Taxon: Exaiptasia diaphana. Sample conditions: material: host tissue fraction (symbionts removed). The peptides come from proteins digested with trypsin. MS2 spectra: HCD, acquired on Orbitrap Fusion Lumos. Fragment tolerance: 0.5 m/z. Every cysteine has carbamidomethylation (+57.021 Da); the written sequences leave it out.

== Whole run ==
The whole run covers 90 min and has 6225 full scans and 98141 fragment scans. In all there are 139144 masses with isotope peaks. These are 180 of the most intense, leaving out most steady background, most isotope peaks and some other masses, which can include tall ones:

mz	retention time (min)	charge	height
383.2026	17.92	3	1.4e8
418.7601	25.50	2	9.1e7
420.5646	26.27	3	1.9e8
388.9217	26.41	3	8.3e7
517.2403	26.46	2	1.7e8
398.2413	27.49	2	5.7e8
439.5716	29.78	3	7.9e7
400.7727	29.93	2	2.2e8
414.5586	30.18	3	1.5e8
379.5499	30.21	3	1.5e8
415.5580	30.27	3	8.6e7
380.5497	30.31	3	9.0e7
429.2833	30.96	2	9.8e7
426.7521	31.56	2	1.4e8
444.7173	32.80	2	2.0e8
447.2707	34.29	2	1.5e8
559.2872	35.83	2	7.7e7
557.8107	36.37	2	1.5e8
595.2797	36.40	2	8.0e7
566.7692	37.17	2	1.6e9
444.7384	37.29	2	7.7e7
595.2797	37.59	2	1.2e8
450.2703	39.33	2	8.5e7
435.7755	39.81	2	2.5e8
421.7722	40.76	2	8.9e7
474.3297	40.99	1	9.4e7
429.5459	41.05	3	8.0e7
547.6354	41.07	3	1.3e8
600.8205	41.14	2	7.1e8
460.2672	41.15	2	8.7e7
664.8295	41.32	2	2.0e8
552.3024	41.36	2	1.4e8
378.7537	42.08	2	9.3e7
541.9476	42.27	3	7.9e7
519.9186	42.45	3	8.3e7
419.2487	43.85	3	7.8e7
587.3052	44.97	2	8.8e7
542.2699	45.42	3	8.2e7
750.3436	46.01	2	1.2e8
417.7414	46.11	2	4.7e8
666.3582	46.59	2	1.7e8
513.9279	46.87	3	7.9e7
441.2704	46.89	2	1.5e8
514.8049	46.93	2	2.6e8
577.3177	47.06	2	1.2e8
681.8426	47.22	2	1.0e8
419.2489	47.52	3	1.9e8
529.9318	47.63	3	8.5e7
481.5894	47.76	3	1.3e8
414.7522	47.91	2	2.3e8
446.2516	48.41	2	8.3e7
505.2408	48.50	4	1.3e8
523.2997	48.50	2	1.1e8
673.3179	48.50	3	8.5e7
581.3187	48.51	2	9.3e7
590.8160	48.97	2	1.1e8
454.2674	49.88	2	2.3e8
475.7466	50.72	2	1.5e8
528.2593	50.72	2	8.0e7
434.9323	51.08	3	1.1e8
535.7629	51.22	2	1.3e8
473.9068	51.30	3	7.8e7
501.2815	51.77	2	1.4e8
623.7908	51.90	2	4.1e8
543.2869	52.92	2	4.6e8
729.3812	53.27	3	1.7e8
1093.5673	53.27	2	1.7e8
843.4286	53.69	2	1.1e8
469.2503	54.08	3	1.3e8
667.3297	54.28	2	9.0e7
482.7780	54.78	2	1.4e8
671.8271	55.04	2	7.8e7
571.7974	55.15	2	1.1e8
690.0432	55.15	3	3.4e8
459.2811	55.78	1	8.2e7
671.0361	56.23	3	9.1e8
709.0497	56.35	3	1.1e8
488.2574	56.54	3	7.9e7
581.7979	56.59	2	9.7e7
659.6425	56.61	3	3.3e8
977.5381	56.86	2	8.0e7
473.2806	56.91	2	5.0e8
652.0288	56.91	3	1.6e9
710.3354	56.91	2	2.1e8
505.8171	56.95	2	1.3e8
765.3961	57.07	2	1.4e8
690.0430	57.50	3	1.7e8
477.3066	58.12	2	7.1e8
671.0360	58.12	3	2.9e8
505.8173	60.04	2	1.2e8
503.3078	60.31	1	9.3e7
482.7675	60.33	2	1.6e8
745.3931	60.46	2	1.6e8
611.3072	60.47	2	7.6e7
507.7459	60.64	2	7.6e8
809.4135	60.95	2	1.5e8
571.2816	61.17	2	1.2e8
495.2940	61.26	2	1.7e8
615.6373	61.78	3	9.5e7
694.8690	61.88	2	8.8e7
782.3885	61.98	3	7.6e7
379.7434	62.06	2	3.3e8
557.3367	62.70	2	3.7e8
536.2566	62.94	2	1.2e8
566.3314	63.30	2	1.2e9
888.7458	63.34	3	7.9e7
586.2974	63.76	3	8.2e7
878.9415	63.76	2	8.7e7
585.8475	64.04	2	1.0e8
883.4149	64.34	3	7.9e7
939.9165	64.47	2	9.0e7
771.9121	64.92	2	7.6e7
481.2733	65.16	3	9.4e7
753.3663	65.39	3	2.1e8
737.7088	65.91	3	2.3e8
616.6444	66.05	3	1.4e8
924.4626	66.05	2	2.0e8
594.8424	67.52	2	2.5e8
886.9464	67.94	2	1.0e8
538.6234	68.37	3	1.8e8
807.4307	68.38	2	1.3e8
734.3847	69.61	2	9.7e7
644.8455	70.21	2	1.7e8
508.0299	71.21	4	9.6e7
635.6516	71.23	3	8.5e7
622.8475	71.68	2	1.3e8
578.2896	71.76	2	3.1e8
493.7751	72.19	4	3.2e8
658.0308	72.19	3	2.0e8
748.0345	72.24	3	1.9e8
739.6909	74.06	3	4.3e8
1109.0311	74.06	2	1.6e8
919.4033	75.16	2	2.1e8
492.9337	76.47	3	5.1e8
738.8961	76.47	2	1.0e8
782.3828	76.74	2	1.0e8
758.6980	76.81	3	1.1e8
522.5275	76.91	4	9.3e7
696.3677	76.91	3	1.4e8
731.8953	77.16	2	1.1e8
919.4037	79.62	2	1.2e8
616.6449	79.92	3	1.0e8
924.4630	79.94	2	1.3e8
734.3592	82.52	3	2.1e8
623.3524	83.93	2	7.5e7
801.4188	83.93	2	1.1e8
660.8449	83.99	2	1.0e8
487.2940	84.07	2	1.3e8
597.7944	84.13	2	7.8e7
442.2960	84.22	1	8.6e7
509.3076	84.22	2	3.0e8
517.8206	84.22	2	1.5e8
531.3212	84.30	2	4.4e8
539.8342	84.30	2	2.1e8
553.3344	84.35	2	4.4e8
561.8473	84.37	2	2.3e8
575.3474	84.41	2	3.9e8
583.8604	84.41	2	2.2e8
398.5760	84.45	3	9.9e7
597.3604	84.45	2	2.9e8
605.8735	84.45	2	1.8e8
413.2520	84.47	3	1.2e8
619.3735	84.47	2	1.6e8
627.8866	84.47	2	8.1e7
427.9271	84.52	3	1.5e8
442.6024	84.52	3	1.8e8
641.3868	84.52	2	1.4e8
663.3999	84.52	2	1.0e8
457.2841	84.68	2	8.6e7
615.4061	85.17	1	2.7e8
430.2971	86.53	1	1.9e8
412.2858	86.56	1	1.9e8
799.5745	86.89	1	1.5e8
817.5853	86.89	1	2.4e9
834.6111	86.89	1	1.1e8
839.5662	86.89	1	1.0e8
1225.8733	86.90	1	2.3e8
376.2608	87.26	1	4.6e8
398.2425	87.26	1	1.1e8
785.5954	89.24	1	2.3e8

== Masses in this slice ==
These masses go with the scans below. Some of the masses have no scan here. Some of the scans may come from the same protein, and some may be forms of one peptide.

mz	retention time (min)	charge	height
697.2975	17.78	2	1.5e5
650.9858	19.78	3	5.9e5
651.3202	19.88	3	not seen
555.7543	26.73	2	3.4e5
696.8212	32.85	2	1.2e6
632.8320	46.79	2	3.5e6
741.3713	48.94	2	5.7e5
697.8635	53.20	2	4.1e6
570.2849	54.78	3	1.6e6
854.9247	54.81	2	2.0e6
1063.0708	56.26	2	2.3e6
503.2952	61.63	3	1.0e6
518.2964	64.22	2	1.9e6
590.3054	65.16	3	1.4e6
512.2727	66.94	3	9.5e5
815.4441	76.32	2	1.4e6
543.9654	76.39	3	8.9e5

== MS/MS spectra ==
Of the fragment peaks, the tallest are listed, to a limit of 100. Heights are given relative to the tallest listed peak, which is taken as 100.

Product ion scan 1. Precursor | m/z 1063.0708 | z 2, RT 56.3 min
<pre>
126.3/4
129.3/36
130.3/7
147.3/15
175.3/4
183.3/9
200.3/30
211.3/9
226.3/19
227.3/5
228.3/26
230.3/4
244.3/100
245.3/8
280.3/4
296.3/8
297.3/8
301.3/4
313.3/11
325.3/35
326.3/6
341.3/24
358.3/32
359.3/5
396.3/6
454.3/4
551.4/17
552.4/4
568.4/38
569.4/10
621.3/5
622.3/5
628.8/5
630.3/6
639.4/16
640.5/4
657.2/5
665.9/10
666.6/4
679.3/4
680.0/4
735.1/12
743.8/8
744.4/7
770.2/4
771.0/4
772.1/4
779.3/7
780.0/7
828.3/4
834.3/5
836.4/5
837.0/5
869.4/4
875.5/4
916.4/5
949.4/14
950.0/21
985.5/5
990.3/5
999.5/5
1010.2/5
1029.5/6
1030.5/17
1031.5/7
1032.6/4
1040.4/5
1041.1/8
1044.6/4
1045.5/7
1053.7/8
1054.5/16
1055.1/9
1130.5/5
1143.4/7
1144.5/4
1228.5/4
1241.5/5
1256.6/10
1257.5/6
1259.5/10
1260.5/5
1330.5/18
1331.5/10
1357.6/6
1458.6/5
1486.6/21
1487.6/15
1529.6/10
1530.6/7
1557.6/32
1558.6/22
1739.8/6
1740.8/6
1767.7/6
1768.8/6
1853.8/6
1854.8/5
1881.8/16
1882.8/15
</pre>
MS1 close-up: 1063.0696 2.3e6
ID: none found

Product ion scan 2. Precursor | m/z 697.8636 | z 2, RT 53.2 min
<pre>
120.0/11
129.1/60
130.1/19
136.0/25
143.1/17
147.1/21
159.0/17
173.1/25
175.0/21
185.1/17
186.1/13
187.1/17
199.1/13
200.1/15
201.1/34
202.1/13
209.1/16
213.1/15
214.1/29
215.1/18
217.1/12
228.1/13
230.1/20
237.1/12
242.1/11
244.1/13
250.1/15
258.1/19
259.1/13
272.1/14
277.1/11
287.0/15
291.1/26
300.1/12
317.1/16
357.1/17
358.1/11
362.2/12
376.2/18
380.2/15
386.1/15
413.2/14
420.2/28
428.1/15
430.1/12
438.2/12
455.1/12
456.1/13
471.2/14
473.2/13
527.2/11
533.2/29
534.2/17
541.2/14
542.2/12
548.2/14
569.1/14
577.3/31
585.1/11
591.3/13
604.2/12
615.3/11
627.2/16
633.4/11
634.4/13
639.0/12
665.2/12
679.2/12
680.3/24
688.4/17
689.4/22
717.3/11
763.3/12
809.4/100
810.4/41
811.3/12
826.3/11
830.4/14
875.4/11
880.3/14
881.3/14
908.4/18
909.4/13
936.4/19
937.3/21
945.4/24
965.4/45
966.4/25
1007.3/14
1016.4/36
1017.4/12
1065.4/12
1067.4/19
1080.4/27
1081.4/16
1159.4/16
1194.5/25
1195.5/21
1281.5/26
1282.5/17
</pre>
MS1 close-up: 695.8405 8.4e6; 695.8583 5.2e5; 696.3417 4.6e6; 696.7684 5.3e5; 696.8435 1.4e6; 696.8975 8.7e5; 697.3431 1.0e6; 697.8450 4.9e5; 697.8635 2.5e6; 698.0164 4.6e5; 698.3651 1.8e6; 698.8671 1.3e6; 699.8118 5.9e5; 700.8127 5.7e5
ID: ISNDGVLYIEGSK (prob. 99%)
Peak annotations:
mz,ion
129.1,y1-H2O+
136.0,immonium Y
147.1,y1+
173.1,a2+
201.1,b2+
287.0,a3+
291.1,y3+
413.2,b4-NH3+
420.2,y4+
430.1,b4+
533.2,y5+
679.2,y6-NH3+
809.4,y7+
810.4,y7+ 13C
908.4,y8+
909.4,y8+ 13C
965.4,y9+
966.4,y9+ 13C
1080.4,y10+
1081.4,y10+ 13C
1194.5,y11+
1195.5,y11+ 13C
1281.5,y12+
1282.5,y12+ 13C

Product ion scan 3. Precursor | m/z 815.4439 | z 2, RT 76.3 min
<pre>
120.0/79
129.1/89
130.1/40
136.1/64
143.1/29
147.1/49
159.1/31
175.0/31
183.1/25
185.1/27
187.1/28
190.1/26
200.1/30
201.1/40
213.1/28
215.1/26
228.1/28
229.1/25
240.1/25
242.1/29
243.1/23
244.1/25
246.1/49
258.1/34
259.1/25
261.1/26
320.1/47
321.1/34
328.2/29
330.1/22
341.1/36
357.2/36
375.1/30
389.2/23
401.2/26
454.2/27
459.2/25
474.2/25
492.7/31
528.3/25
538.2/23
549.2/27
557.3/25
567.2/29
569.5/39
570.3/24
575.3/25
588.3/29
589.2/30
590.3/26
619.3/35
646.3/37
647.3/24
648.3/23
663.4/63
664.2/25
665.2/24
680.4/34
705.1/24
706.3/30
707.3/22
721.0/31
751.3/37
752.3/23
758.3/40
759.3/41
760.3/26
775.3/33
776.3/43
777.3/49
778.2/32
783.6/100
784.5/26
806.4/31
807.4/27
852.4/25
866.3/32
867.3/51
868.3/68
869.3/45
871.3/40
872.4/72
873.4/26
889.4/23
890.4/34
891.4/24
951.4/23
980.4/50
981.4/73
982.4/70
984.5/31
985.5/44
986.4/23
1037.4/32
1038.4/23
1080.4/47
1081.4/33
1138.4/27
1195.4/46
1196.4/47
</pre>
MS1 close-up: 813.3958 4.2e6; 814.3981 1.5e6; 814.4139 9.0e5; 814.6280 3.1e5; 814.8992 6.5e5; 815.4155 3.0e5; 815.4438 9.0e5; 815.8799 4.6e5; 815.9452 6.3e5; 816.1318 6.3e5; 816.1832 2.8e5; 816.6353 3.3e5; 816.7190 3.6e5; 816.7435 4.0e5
ID: (ac)-M(ox)DPDKILIATVEVK (prob. 99%)
Peak annotations:
mz,ion
147.1,y1+
190.1,b1+
228.1,y2-H2O+
246.1,y2+
375.1,y3+
474.2,y4+
528.3,b9++
557.3,y10++ or y5-H2O+
575.3,y5+
646.3,y6+
663.4,y12++
721.0,y13++
758.3,b6+
759.3,y7+
806.4,parent-H2O++
871.3,b7+
872.4,y8+
873.4,y8+ 13C
984.5,b8+
985.5,y9+
986.4,y9+ 13C
1037.4,b9-H2O+
1138.4,b10-H2O+

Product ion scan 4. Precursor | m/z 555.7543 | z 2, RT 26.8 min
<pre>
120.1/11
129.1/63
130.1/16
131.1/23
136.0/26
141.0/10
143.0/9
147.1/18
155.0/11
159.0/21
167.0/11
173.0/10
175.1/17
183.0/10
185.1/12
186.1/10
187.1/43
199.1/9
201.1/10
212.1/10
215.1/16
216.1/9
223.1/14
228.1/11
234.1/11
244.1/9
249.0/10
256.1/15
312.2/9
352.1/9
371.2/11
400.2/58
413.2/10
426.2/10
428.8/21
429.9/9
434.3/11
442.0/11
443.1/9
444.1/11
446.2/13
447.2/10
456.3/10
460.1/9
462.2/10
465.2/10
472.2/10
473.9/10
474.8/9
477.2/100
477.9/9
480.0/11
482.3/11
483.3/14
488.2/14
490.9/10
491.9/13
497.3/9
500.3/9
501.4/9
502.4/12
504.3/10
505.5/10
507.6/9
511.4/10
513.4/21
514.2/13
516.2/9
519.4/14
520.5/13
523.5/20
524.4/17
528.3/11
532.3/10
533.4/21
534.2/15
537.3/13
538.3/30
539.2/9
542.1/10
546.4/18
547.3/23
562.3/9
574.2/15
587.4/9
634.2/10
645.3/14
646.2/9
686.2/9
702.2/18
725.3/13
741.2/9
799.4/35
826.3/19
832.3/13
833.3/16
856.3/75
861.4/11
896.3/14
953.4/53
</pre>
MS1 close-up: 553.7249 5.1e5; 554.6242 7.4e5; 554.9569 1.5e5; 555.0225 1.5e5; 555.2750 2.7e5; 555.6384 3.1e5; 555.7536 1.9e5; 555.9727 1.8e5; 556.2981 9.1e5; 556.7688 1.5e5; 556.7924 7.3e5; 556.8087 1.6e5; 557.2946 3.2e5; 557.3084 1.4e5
ID: DVDM(ox)DSVVSK (prob. 98%)
Peak annotations:
mz,ion
129.1,y1-H2O+
147.1,y1+
187.1,a2+
215.1,b2+
234.1,y2+
312.2,b3-H2O+
477.2,b4+
519.4,y5+
574.2,b5-H2O+
896.3,y8+

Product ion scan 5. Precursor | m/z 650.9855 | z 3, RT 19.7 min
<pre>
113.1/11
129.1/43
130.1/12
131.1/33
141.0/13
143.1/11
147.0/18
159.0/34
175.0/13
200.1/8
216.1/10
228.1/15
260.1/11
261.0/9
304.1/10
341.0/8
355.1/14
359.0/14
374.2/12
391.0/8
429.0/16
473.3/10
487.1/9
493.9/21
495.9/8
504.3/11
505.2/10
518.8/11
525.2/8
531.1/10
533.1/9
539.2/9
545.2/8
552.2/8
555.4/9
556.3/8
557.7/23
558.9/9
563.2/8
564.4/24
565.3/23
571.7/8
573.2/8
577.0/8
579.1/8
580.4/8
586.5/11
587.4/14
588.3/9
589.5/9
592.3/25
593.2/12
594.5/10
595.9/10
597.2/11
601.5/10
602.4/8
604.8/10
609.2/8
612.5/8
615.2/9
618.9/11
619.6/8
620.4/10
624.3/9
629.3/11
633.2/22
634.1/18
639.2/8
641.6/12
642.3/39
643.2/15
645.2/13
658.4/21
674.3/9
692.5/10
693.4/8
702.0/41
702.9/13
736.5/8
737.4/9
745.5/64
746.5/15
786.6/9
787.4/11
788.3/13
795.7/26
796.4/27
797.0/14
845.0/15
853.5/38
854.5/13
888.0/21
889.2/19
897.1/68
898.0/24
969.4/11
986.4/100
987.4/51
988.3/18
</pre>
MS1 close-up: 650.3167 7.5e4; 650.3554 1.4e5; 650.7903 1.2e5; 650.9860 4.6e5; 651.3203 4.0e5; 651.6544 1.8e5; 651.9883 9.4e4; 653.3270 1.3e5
ID: GTSDTSSNSKPTNSNVNLK (prob. 99%)
Peak annotations:
mz,ion
129.1,y1-H2O+
131.1,a2+
141.0,b2-H2O+
147.0,y1+
159.0,b2+
260.1,y2+
374.2,y3+
473.3,y4+
493.9,y9++
557.7,y10++
587.4,y5+
601.5,y11++
639.2,b13++
645.2,parent-H2O+++
658.4,y12++
674.3,y6+
702.0,y13++
745.5,y14++
788.3,y7+
795.7,y15++
853.5,y16++
897.1,y17++
986.4,y9+
987.4,y9+ 13C

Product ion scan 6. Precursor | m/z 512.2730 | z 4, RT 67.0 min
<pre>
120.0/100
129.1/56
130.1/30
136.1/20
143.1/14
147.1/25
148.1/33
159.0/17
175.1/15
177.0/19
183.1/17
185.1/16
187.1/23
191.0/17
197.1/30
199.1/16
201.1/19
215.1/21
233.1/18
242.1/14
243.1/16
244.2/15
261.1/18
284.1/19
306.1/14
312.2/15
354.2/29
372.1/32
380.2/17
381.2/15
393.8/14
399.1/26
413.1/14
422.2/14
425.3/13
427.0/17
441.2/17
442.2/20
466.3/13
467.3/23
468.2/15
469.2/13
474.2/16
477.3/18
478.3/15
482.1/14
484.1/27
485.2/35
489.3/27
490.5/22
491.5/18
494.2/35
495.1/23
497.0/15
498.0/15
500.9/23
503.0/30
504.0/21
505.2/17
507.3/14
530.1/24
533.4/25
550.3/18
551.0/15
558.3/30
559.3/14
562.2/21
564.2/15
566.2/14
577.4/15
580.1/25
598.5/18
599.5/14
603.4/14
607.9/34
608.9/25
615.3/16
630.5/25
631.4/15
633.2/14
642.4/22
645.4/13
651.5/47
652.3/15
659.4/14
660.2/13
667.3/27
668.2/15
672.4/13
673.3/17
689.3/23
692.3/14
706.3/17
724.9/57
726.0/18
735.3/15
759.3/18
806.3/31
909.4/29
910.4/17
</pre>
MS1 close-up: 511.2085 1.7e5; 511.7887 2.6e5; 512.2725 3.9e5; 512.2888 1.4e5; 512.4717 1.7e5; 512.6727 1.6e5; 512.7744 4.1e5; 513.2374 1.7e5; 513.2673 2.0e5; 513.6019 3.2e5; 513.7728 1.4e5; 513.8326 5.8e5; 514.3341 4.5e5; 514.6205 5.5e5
ID: ENQIIFSDVVDHKFNLK (prob. 99%)
Peak annotations:
mz,ion
120.0,immonium F
129.1,y1-H2O+
147.1,y1+
372.1,b3+
474.2,b8++
485.2,b4+
500.9,y8++
550.3,y9++
607.9,y10++
651.5,y11++
724.9,y12++

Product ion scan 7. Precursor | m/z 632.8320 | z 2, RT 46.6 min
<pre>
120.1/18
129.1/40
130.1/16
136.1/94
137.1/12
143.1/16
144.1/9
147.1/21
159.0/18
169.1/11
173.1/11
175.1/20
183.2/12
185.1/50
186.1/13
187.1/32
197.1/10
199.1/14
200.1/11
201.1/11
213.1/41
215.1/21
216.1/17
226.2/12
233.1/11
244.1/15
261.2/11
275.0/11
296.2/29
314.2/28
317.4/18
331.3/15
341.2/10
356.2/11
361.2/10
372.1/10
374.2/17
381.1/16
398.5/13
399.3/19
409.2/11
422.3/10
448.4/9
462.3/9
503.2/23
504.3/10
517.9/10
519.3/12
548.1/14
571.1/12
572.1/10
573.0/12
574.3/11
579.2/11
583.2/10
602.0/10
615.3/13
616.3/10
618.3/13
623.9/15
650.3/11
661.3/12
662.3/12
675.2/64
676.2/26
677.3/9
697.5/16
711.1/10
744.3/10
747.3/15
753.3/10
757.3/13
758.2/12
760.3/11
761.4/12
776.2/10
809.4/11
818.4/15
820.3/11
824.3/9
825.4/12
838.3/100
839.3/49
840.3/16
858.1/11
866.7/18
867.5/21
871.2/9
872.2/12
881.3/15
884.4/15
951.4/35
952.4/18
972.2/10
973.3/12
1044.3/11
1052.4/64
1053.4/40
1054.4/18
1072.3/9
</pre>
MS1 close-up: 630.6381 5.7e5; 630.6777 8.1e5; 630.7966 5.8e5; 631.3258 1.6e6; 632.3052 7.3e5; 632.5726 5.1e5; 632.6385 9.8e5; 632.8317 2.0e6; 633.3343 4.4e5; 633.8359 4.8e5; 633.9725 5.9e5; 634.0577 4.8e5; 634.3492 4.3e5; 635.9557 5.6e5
ID: VLTLYGDEAQR (prob. 99%)
Peak annotations:
mz,ion
136.1,immonium Y
175.1,y1+
185.1,a2+
213.1,b2+
296.2,b3-H2O+
314.2,b3+
356.2,y3-H2O+
374.2,y3+
409.2,b4-H2O+
503.2,y4+
504.3,y4+ 13C
618.3,y5+
623.9,parent-H2O++
675.2,y6+
676.2,y6+ 13C
820.3,y7-H2O+
838.3,y7+
839.3,y7+ 13C
951.4,y8+
952.4,y8+ 13C
1052.4,y9+
1053.4,y9+ 13C

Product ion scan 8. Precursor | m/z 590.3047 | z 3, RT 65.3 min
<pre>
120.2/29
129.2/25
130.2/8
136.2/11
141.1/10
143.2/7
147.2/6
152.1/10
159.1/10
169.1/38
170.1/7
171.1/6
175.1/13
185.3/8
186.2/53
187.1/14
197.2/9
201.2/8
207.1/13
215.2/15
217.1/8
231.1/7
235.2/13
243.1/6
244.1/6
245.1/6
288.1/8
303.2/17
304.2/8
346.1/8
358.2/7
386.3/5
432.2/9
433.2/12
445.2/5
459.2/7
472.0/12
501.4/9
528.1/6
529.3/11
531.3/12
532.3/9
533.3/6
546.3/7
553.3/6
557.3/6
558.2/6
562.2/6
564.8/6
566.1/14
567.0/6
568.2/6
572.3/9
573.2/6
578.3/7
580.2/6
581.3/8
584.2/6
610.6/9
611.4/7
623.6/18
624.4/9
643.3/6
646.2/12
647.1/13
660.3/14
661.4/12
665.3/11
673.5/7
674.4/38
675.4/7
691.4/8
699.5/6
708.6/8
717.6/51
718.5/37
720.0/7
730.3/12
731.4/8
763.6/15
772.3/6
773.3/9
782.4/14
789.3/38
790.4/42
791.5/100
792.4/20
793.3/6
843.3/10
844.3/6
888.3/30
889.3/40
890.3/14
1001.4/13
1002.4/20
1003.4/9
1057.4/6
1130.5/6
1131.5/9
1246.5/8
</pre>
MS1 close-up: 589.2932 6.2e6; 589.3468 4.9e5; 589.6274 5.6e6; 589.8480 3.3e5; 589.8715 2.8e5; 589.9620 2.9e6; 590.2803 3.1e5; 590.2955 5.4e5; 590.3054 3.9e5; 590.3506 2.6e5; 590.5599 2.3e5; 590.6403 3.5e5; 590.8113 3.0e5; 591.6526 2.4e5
ID: EISFAYDVLSNPEKR via the M+1 peak (prob. 99%)
Peak annotations:
mz,ion
120.2,immonium F
136.2,immonium Y
152.1,y2++
175.1,y1+
215.2,a2+
243.1,b2+
303.2,y2+
432.2,y3+
459.2,b4-H2O+
472.0,y8++
529.3,y4+ or y9++
643.3,y5+
646.2,y11++
720.0,y12++
730.3,y6+
763.6,y13++
843.3,y7+
844.3,y7+ 13C
1057.4,y9+

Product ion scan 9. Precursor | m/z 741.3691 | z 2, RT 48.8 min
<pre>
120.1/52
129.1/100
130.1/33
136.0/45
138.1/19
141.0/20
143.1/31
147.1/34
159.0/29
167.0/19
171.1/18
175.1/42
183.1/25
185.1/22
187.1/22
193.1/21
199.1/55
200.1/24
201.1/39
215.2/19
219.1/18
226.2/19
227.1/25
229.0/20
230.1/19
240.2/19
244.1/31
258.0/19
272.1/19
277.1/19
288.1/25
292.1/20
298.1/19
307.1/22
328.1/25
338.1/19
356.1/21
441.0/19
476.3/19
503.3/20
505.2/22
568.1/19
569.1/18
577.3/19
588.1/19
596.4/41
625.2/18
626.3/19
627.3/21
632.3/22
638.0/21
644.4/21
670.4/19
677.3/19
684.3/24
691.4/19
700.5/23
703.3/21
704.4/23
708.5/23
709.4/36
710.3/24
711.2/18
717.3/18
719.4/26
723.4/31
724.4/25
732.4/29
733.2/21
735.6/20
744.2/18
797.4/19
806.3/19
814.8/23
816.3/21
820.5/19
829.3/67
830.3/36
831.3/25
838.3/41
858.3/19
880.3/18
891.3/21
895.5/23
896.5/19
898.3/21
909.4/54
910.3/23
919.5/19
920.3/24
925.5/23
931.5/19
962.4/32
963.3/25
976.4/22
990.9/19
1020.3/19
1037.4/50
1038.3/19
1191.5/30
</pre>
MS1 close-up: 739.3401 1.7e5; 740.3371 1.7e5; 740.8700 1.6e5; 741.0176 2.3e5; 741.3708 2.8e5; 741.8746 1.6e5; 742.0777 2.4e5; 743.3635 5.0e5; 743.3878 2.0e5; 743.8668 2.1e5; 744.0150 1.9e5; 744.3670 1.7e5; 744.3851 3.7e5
ID: IIAM(ox)QAEIEEYR (prob. 98%)
Peak annotations:
mz,ion
136.0,immonium Y
175.1,y1+
199.1,a2+
227.1,b2+
298.1,b3+
338.1,y2+
596.4,y4+
626.3,b6-H2O+
627.3,b6-NH3+
644.4,b6+
691.4,y5-H2O+
709.4,y5+
732.4,parent-H2O++
838.3,y6+
909.4,y7+
910.3,y7+ 13C
1037.4,y8+
1038.3,y8+ 13C

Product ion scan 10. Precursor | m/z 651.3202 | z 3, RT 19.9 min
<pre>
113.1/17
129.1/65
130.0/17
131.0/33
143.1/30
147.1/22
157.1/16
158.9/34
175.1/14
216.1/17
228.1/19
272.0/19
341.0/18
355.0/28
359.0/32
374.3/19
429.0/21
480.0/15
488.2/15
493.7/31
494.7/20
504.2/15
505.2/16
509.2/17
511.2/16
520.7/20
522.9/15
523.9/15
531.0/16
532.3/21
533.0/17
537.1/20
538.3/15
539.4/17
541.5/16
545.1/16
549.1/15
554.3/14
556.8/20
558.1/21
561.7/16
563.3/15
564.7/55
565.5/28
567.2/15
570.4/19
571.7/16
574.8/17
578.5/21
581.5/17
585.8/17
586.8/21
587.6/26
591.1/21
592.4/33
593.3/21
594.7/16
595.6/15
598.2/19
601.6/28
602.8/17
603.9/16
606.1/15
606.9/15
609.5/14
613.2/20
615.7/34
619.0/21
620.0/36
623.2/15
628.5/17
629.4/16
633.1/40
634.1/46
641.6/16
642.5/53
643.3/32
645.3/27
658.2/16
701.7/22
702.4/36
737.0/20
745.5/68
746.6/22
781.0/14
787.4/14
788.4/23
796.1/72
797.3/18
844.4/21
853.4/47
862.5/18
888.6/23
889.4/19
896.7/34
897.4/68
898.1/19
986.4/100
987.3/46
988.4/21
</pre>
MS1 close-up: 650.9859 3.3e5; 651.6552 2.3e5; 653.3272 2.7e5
ID: GTSDTSSNSKPTNSNVNLK via the M+1 peak (prob. 99%)
Peak annotations:
mz,ion
129.1,y1-H2O+
131.0,a2+
147.1,y1+
158.9,b2+
374.3,y3+
493.7,y9++
549.1,b6+ or y10-H2O++
558.1,y10++
601.6,y11++
745.5,y14++
788.4,y7+
796.1,y15++
853.4,y16++
889.4,y8+
897.4,y17++
986.4,y9+
987.3,y9+ 13C

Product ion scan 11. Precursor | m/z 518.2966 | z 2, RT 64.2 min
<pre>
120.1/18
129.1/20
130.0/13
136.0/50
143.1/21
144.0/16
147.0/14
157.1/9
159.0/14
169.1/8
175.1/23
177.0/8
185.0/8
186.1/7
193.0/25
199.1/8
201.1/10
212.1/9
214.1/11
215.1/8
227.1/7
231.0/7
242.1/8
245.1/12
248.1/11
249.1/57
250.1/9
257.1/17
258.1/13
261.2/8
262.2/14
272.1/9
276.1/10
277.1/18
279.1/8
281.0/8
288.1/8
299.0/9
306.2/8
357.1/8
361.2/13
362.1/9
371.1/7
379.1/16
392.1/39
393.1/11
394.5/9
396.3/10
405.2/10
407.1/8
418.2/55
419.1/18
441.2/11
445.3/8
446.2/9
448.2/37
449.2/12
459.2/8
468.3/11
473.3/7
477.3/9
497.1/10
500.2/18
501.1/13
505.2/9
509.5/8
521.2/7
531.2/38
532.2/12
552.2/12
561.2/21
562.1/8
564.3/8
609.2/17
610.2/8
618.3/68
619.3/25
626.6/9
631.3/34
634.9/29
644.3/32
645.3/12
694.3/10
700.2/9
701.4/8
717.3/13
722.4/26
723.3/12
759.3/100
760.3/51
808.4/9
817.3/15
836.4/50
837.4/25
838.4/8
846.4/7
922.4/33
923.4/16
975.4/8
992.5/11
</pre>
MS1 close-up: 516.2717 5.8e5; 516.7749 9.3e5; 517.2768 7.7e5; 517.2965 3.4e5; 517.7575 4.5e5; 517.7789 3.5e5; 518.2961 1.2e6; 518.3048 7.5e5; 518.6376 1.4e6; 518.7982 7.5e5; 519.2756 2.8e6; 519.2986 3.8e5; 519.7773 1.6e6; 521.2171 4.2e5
ID: LYDLLGVSR (prob. 99%)
Peak annotations:
mz,ion
136.0,immonium Y
157.1,y1-H2O+
175.1,y1+
245.1,y2-NH3+
249.1,a2+
262.2,y2+
277.1,b2+
361.2,y3+
371.1,y7-H2O++
392.1,b3+
393.1,b3+ 13C
418.2,y4+
419.1,y4+ 13C
505.2,b4+
509.5,parent-H2O++
531.2,y5+
532.2,y5+ 13C
618.3,b5+
619.3,b5+ 13C
644.3,y6+
645.3,y6+ 13C
759.3,y7+
760.3,y7+ 13C
922.4,y8+
923.4,y8+ 13C

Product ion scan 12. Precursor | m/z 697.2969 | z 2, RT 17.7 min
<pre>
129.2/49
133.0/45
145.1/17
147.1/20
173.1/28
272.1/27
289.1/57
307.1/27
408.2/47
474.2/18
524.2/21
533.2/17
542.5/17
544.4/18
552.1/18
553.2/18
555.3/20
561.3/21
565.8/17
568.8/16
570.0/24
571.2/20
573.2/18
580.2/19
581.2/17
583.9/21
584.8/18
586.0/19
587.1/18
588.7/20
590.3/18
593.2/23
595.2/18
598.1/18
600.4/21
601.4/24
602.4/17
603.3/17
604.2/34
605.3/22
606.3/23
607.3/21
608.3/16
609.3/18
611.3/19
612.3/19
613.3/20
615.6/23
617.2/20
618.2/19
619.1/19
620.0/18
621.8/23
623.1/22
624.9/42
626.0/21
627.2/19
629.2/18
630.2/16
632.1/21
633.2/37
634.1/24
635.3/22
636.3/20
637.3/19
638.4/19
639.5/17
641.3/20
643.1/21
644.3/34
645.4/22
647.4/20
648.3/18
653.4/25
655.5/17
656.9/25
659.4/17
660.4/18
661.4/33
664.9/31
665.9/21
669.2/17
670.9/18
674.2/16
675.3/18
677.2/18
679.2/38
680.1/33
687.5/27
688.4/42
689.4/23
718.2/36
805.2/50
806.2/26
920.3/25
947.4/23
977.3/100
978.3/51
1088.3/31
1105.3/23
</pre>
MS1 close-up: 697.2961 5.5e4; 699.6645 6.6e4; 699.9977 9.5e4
ID: GACQGDSGGPVTCK (prob. 99%)
Peak annotations:
mz,ion
129.2,b2+ or y1-H2O+
147.1,y1+
289.1,b3+
307.1,y2+
408.2,y3+
474.2,b5+
553.2,y11++
604.2,y5+
633.2,y12++
644.3,y6-NH3+
661.4,y6+
688.4,parent-H2O++
718.2,y7+
805.2,y8+
806.2,y8+ 13C
920.3,y9+
977.3,y10+
978.3,y10+ 13C

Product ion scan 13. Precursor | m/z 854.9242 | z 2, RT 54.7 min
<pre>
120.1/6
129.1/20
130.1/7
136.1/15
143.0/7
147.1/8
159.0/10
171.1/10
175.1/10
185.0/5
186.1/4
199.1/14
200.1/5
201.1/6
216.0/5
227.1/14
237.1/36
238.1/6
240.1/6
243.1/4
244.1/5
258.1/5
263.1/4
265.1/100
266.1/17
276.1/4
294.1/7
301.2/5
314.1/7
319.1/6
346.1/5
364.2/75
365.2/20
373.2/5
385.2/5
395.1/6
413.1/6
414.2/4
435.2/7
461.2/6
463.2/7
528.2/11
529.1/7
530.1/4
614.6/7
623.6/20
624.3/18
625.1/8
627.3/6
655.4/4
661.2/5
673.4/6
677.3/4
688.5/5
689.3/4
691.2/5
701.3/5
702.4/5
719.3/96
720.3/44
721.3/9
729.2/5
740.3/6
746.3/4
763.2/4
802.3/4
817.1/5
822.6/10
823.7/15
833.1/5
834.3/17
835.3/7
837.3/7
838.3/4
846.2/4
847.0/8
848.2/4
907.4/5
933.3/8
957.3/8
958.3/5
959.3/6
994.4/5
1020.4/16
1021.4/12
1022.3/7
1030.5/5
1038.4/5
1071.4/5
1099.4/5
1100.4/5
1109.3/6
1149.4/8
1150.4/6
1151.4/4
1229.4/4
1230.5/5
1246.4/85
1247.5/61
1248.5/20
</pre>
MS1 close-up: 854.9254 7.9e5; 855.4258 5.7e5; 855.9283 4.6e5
ID: TYVVPESVDPSSVSSR (prob. 99%)
Peak annotations:
mz,ion
136.1,immonium Y
175.1,y1+
237.1,a2+
244.1,y2-H2O+
265.1,b2+
346.1,b3-H2O+
364.2,b3+
365.2,b3+ 13C
435.2,a4+
463.2,b4+
623.6,y12++
661.2,a6+
701.3,y7-H2O+
719.3,y7+
720.3,y7+ 13C
834.3,y8+
835.3,y8+ 13C
933.3,y9+
1020.4,y10+
1021.4,y10+ 13C
1149.4,y11+
1150.4,y11+ 13C
1246.4,y12+
1247.5,y12+ 13C

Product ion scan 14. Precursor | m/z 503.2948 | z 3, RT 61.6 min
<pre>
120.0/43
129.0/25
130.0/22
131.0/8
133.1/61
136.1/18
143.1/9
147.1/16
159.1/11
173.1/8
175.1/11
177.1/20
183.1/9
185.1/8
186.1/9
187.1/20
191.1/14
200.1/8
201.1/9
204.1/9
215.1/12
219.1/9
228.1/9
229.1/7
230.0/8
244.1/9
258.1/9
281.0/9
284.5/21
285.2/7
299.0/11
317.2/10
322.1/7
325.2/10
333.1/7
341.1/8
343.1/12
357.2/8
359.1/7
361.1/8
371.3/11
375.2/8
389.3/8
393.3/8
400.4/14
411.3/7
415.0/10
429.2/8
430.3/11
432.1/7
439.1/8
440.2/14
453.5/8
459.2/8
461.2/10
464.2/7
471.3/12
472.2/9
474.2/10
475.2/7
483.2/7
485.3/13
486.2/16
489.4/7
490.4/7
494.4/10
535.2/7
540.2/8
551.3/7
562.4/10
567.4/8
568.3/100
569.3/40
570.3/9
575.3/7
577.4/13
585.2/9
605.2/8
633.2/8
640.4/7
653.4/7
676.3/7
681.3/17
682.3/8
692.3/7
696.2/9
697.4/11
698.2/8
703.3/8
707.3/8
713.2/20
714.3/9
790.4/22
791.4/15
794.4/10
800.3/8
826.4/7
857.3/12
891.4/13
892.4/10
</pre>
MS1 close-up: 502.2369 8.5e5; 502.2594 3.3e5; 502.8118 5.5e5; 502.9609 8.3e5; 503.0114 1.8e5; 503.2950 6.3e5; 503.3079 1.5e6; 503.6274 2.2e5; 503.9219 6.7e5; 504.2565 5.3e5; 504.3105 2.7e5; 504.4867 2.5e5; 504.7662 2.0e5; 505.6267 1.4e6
ID: LNDLEQLLPARPK via the M+1 peak (prob. 99%)
Peak annotations:
mz,ion
147.1,y1+
200.1,a2+
228.1,b2+
244.1,y2+
341.1,y6++
343.1,b3+
357.2,b6++
400.4,y3+
439.1,b4-NH3+
471.3,y4+
551.3,y5-NH3+
568.3,y5+
569.3,y5+ 13C
585.2,b5+
640.4,y11++
681.3,y6+ or b12++
697.4,y12++
713.2,b6+
714.3,b6+ 13C
794.4,y7+
826.4,b7+

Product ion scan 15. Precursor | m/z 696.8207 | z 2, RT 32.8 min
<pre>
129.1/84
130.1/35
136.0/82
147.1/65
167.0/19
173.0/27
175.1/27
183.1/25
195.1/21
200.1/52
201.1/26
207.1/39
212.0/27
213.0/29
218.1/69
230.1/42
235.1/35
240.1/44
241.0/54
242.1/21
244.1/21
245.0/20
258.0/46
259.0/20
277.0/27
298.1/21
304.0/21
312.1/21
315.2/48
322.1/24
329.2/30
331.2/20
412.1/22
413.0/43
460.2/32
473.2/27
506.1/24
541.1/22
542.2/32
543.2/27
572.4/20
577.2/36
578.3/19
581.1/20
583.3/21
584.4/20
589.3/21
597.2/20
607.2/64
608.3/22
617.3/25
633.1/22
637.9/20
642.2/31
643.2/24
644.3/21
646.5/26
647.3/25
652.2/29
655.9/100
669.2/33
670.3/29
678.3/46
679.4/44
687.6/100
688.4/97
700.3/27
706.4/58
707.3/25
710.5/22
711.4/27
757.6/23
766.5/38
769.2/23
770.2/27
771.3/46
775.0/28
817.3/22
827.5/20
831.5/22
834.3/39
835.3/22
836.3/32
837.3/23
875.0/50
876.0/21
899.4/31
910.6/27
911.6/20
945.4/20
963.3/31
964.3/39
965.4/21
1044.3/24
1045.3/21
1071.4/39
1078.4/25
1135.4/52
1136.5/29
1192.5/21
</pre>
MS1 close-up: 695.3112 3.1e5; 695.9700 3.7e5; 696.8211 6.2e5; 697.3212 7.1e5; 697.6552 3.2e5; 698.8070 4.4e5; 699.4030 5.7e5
ID: QEGDEQVM(ox)EIAK (prob. 99%)
Peak annotations:
mz,ion
129.1,y1-H2O+
147.1,y1+
200.1,y2-H2O+
218.1,y2+
230.1,a2+
240.1,b2-H2O+
241.0,b2-NH3+
258.0,b2+
298.1,b3-NH3+
315.2,b3+
331.2,y3+
412.1,b4-H2O+
413.0,b4-NH3+
460.2,y4+
541.1,b5-H2O+
542.2,b5-NH3+
589.3,y5-H2O+
607.2,y5+
608.3,y5+ 13C
687.6,parent-H2O++
706.4,y6+
707.3,y6+ 13C
769.2,b7-NH3+
834.3,y7+
835.3,y7+ 13C
963.3,y8+
1044.3,b9-H2O+
1078.4,y9+
1135.4,y10+
1136.5,y10+ 13C

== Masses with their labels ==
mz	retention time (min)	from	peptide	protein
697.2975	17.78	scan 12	GACQGDSGGPVTCK	Peptidase S1 domain-containing protein (A0A913Y0L6)
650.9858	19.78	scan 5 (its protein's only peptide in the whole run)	GTSDTSSNSKPTNSNVNLK	Ras-related protein Rab-25 (A0A913WUC1) (rests on one peptide)
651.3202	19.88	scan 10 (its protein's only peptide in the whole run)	GTSDTSSNSKPTNSNVNLK via the M+1 peak	Ras-related protein Rab-25 (A0A913WUC1) (rests on one peptide)
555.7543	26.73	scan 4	DVDM(ox)DSVVSK	SHSP domain-containing protein (A0A913XFU0)
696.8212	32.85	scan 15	QEGDEQVM(ox)EIAK	Peptidase S1 domain-containing protein (A0A913Y0L6)
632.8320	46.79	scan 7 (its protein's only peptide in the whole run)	VLTLYGDEAQR	Opine dehydrogenase domain-containing protein (A0A913XNV1) (rests on one peptide)
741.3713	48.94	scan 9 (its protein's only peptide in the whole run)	IIAM(ox)QAEIEEYR	Rab-GAP TBC domain-containing protein (A0A913YX91) (rests on one peptide)
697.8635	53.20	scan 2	ISNDGVLYIEGSK	SHSP domain-containing protein (A0A913XFU0)
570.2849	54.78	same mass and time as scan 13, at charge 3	TYVVPESVDPSSVSSR	SHSP domain-containing protein (A0A913XFU0)
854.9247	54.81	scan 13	TYVVPESVDPSSVSSR	SHSP domain-containing protein (A0A913XFU0)
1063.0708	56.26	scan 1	unlabelled	-
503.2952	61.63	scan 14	LNDLEQLLPARPK via the M+1 peak	Uncharacterized protein (A0A913Y5M1)
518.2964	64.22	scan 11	LYDLLGVSR	Uncharacterized protein (A0A913Y5M1)
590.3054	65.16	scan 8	EISFAYDVLSNPEKR via the M+1 peak	Uncharacterized protein (A0A913Y5M1)
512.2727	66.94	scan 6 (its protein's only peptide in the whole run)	ENQIIFSDVVDHKFNLK	Poly [ADP-ribose] polymerase 14-like (A0A913YCY8) (rests on one peptide)
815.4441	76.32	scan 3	(ac)-M(ox)DPDKILIATVEVK	SHSP domain-containing protein (A0A913XFU0)
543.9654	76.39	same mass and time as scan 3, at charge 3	(ac)-M(ox)DPDKILIATVEVK	SHSP domain-containing protein (A0A913XFU0)

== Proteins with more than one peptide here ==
- Scans 2, 3, 4 and 13: 4 peptides of SHSP domain-containing protein (A0A913XFU0). These scans cover residues 1-14, 52-80 and 159-168 of its 200 residues.
- Scans 8, 11 and 14: 3 peptides of Uncharacterized protein (A0A913Y5M1). These scans cover residues 6-14, 46-60 and 351-363 of its 415 residues.
- Scans 12 and 15: 2 peptides of Peptidase S1 domain-containing protein (A0A913Y0L6). These scans cover residues 101-112 and 218-231 of its 276 residues.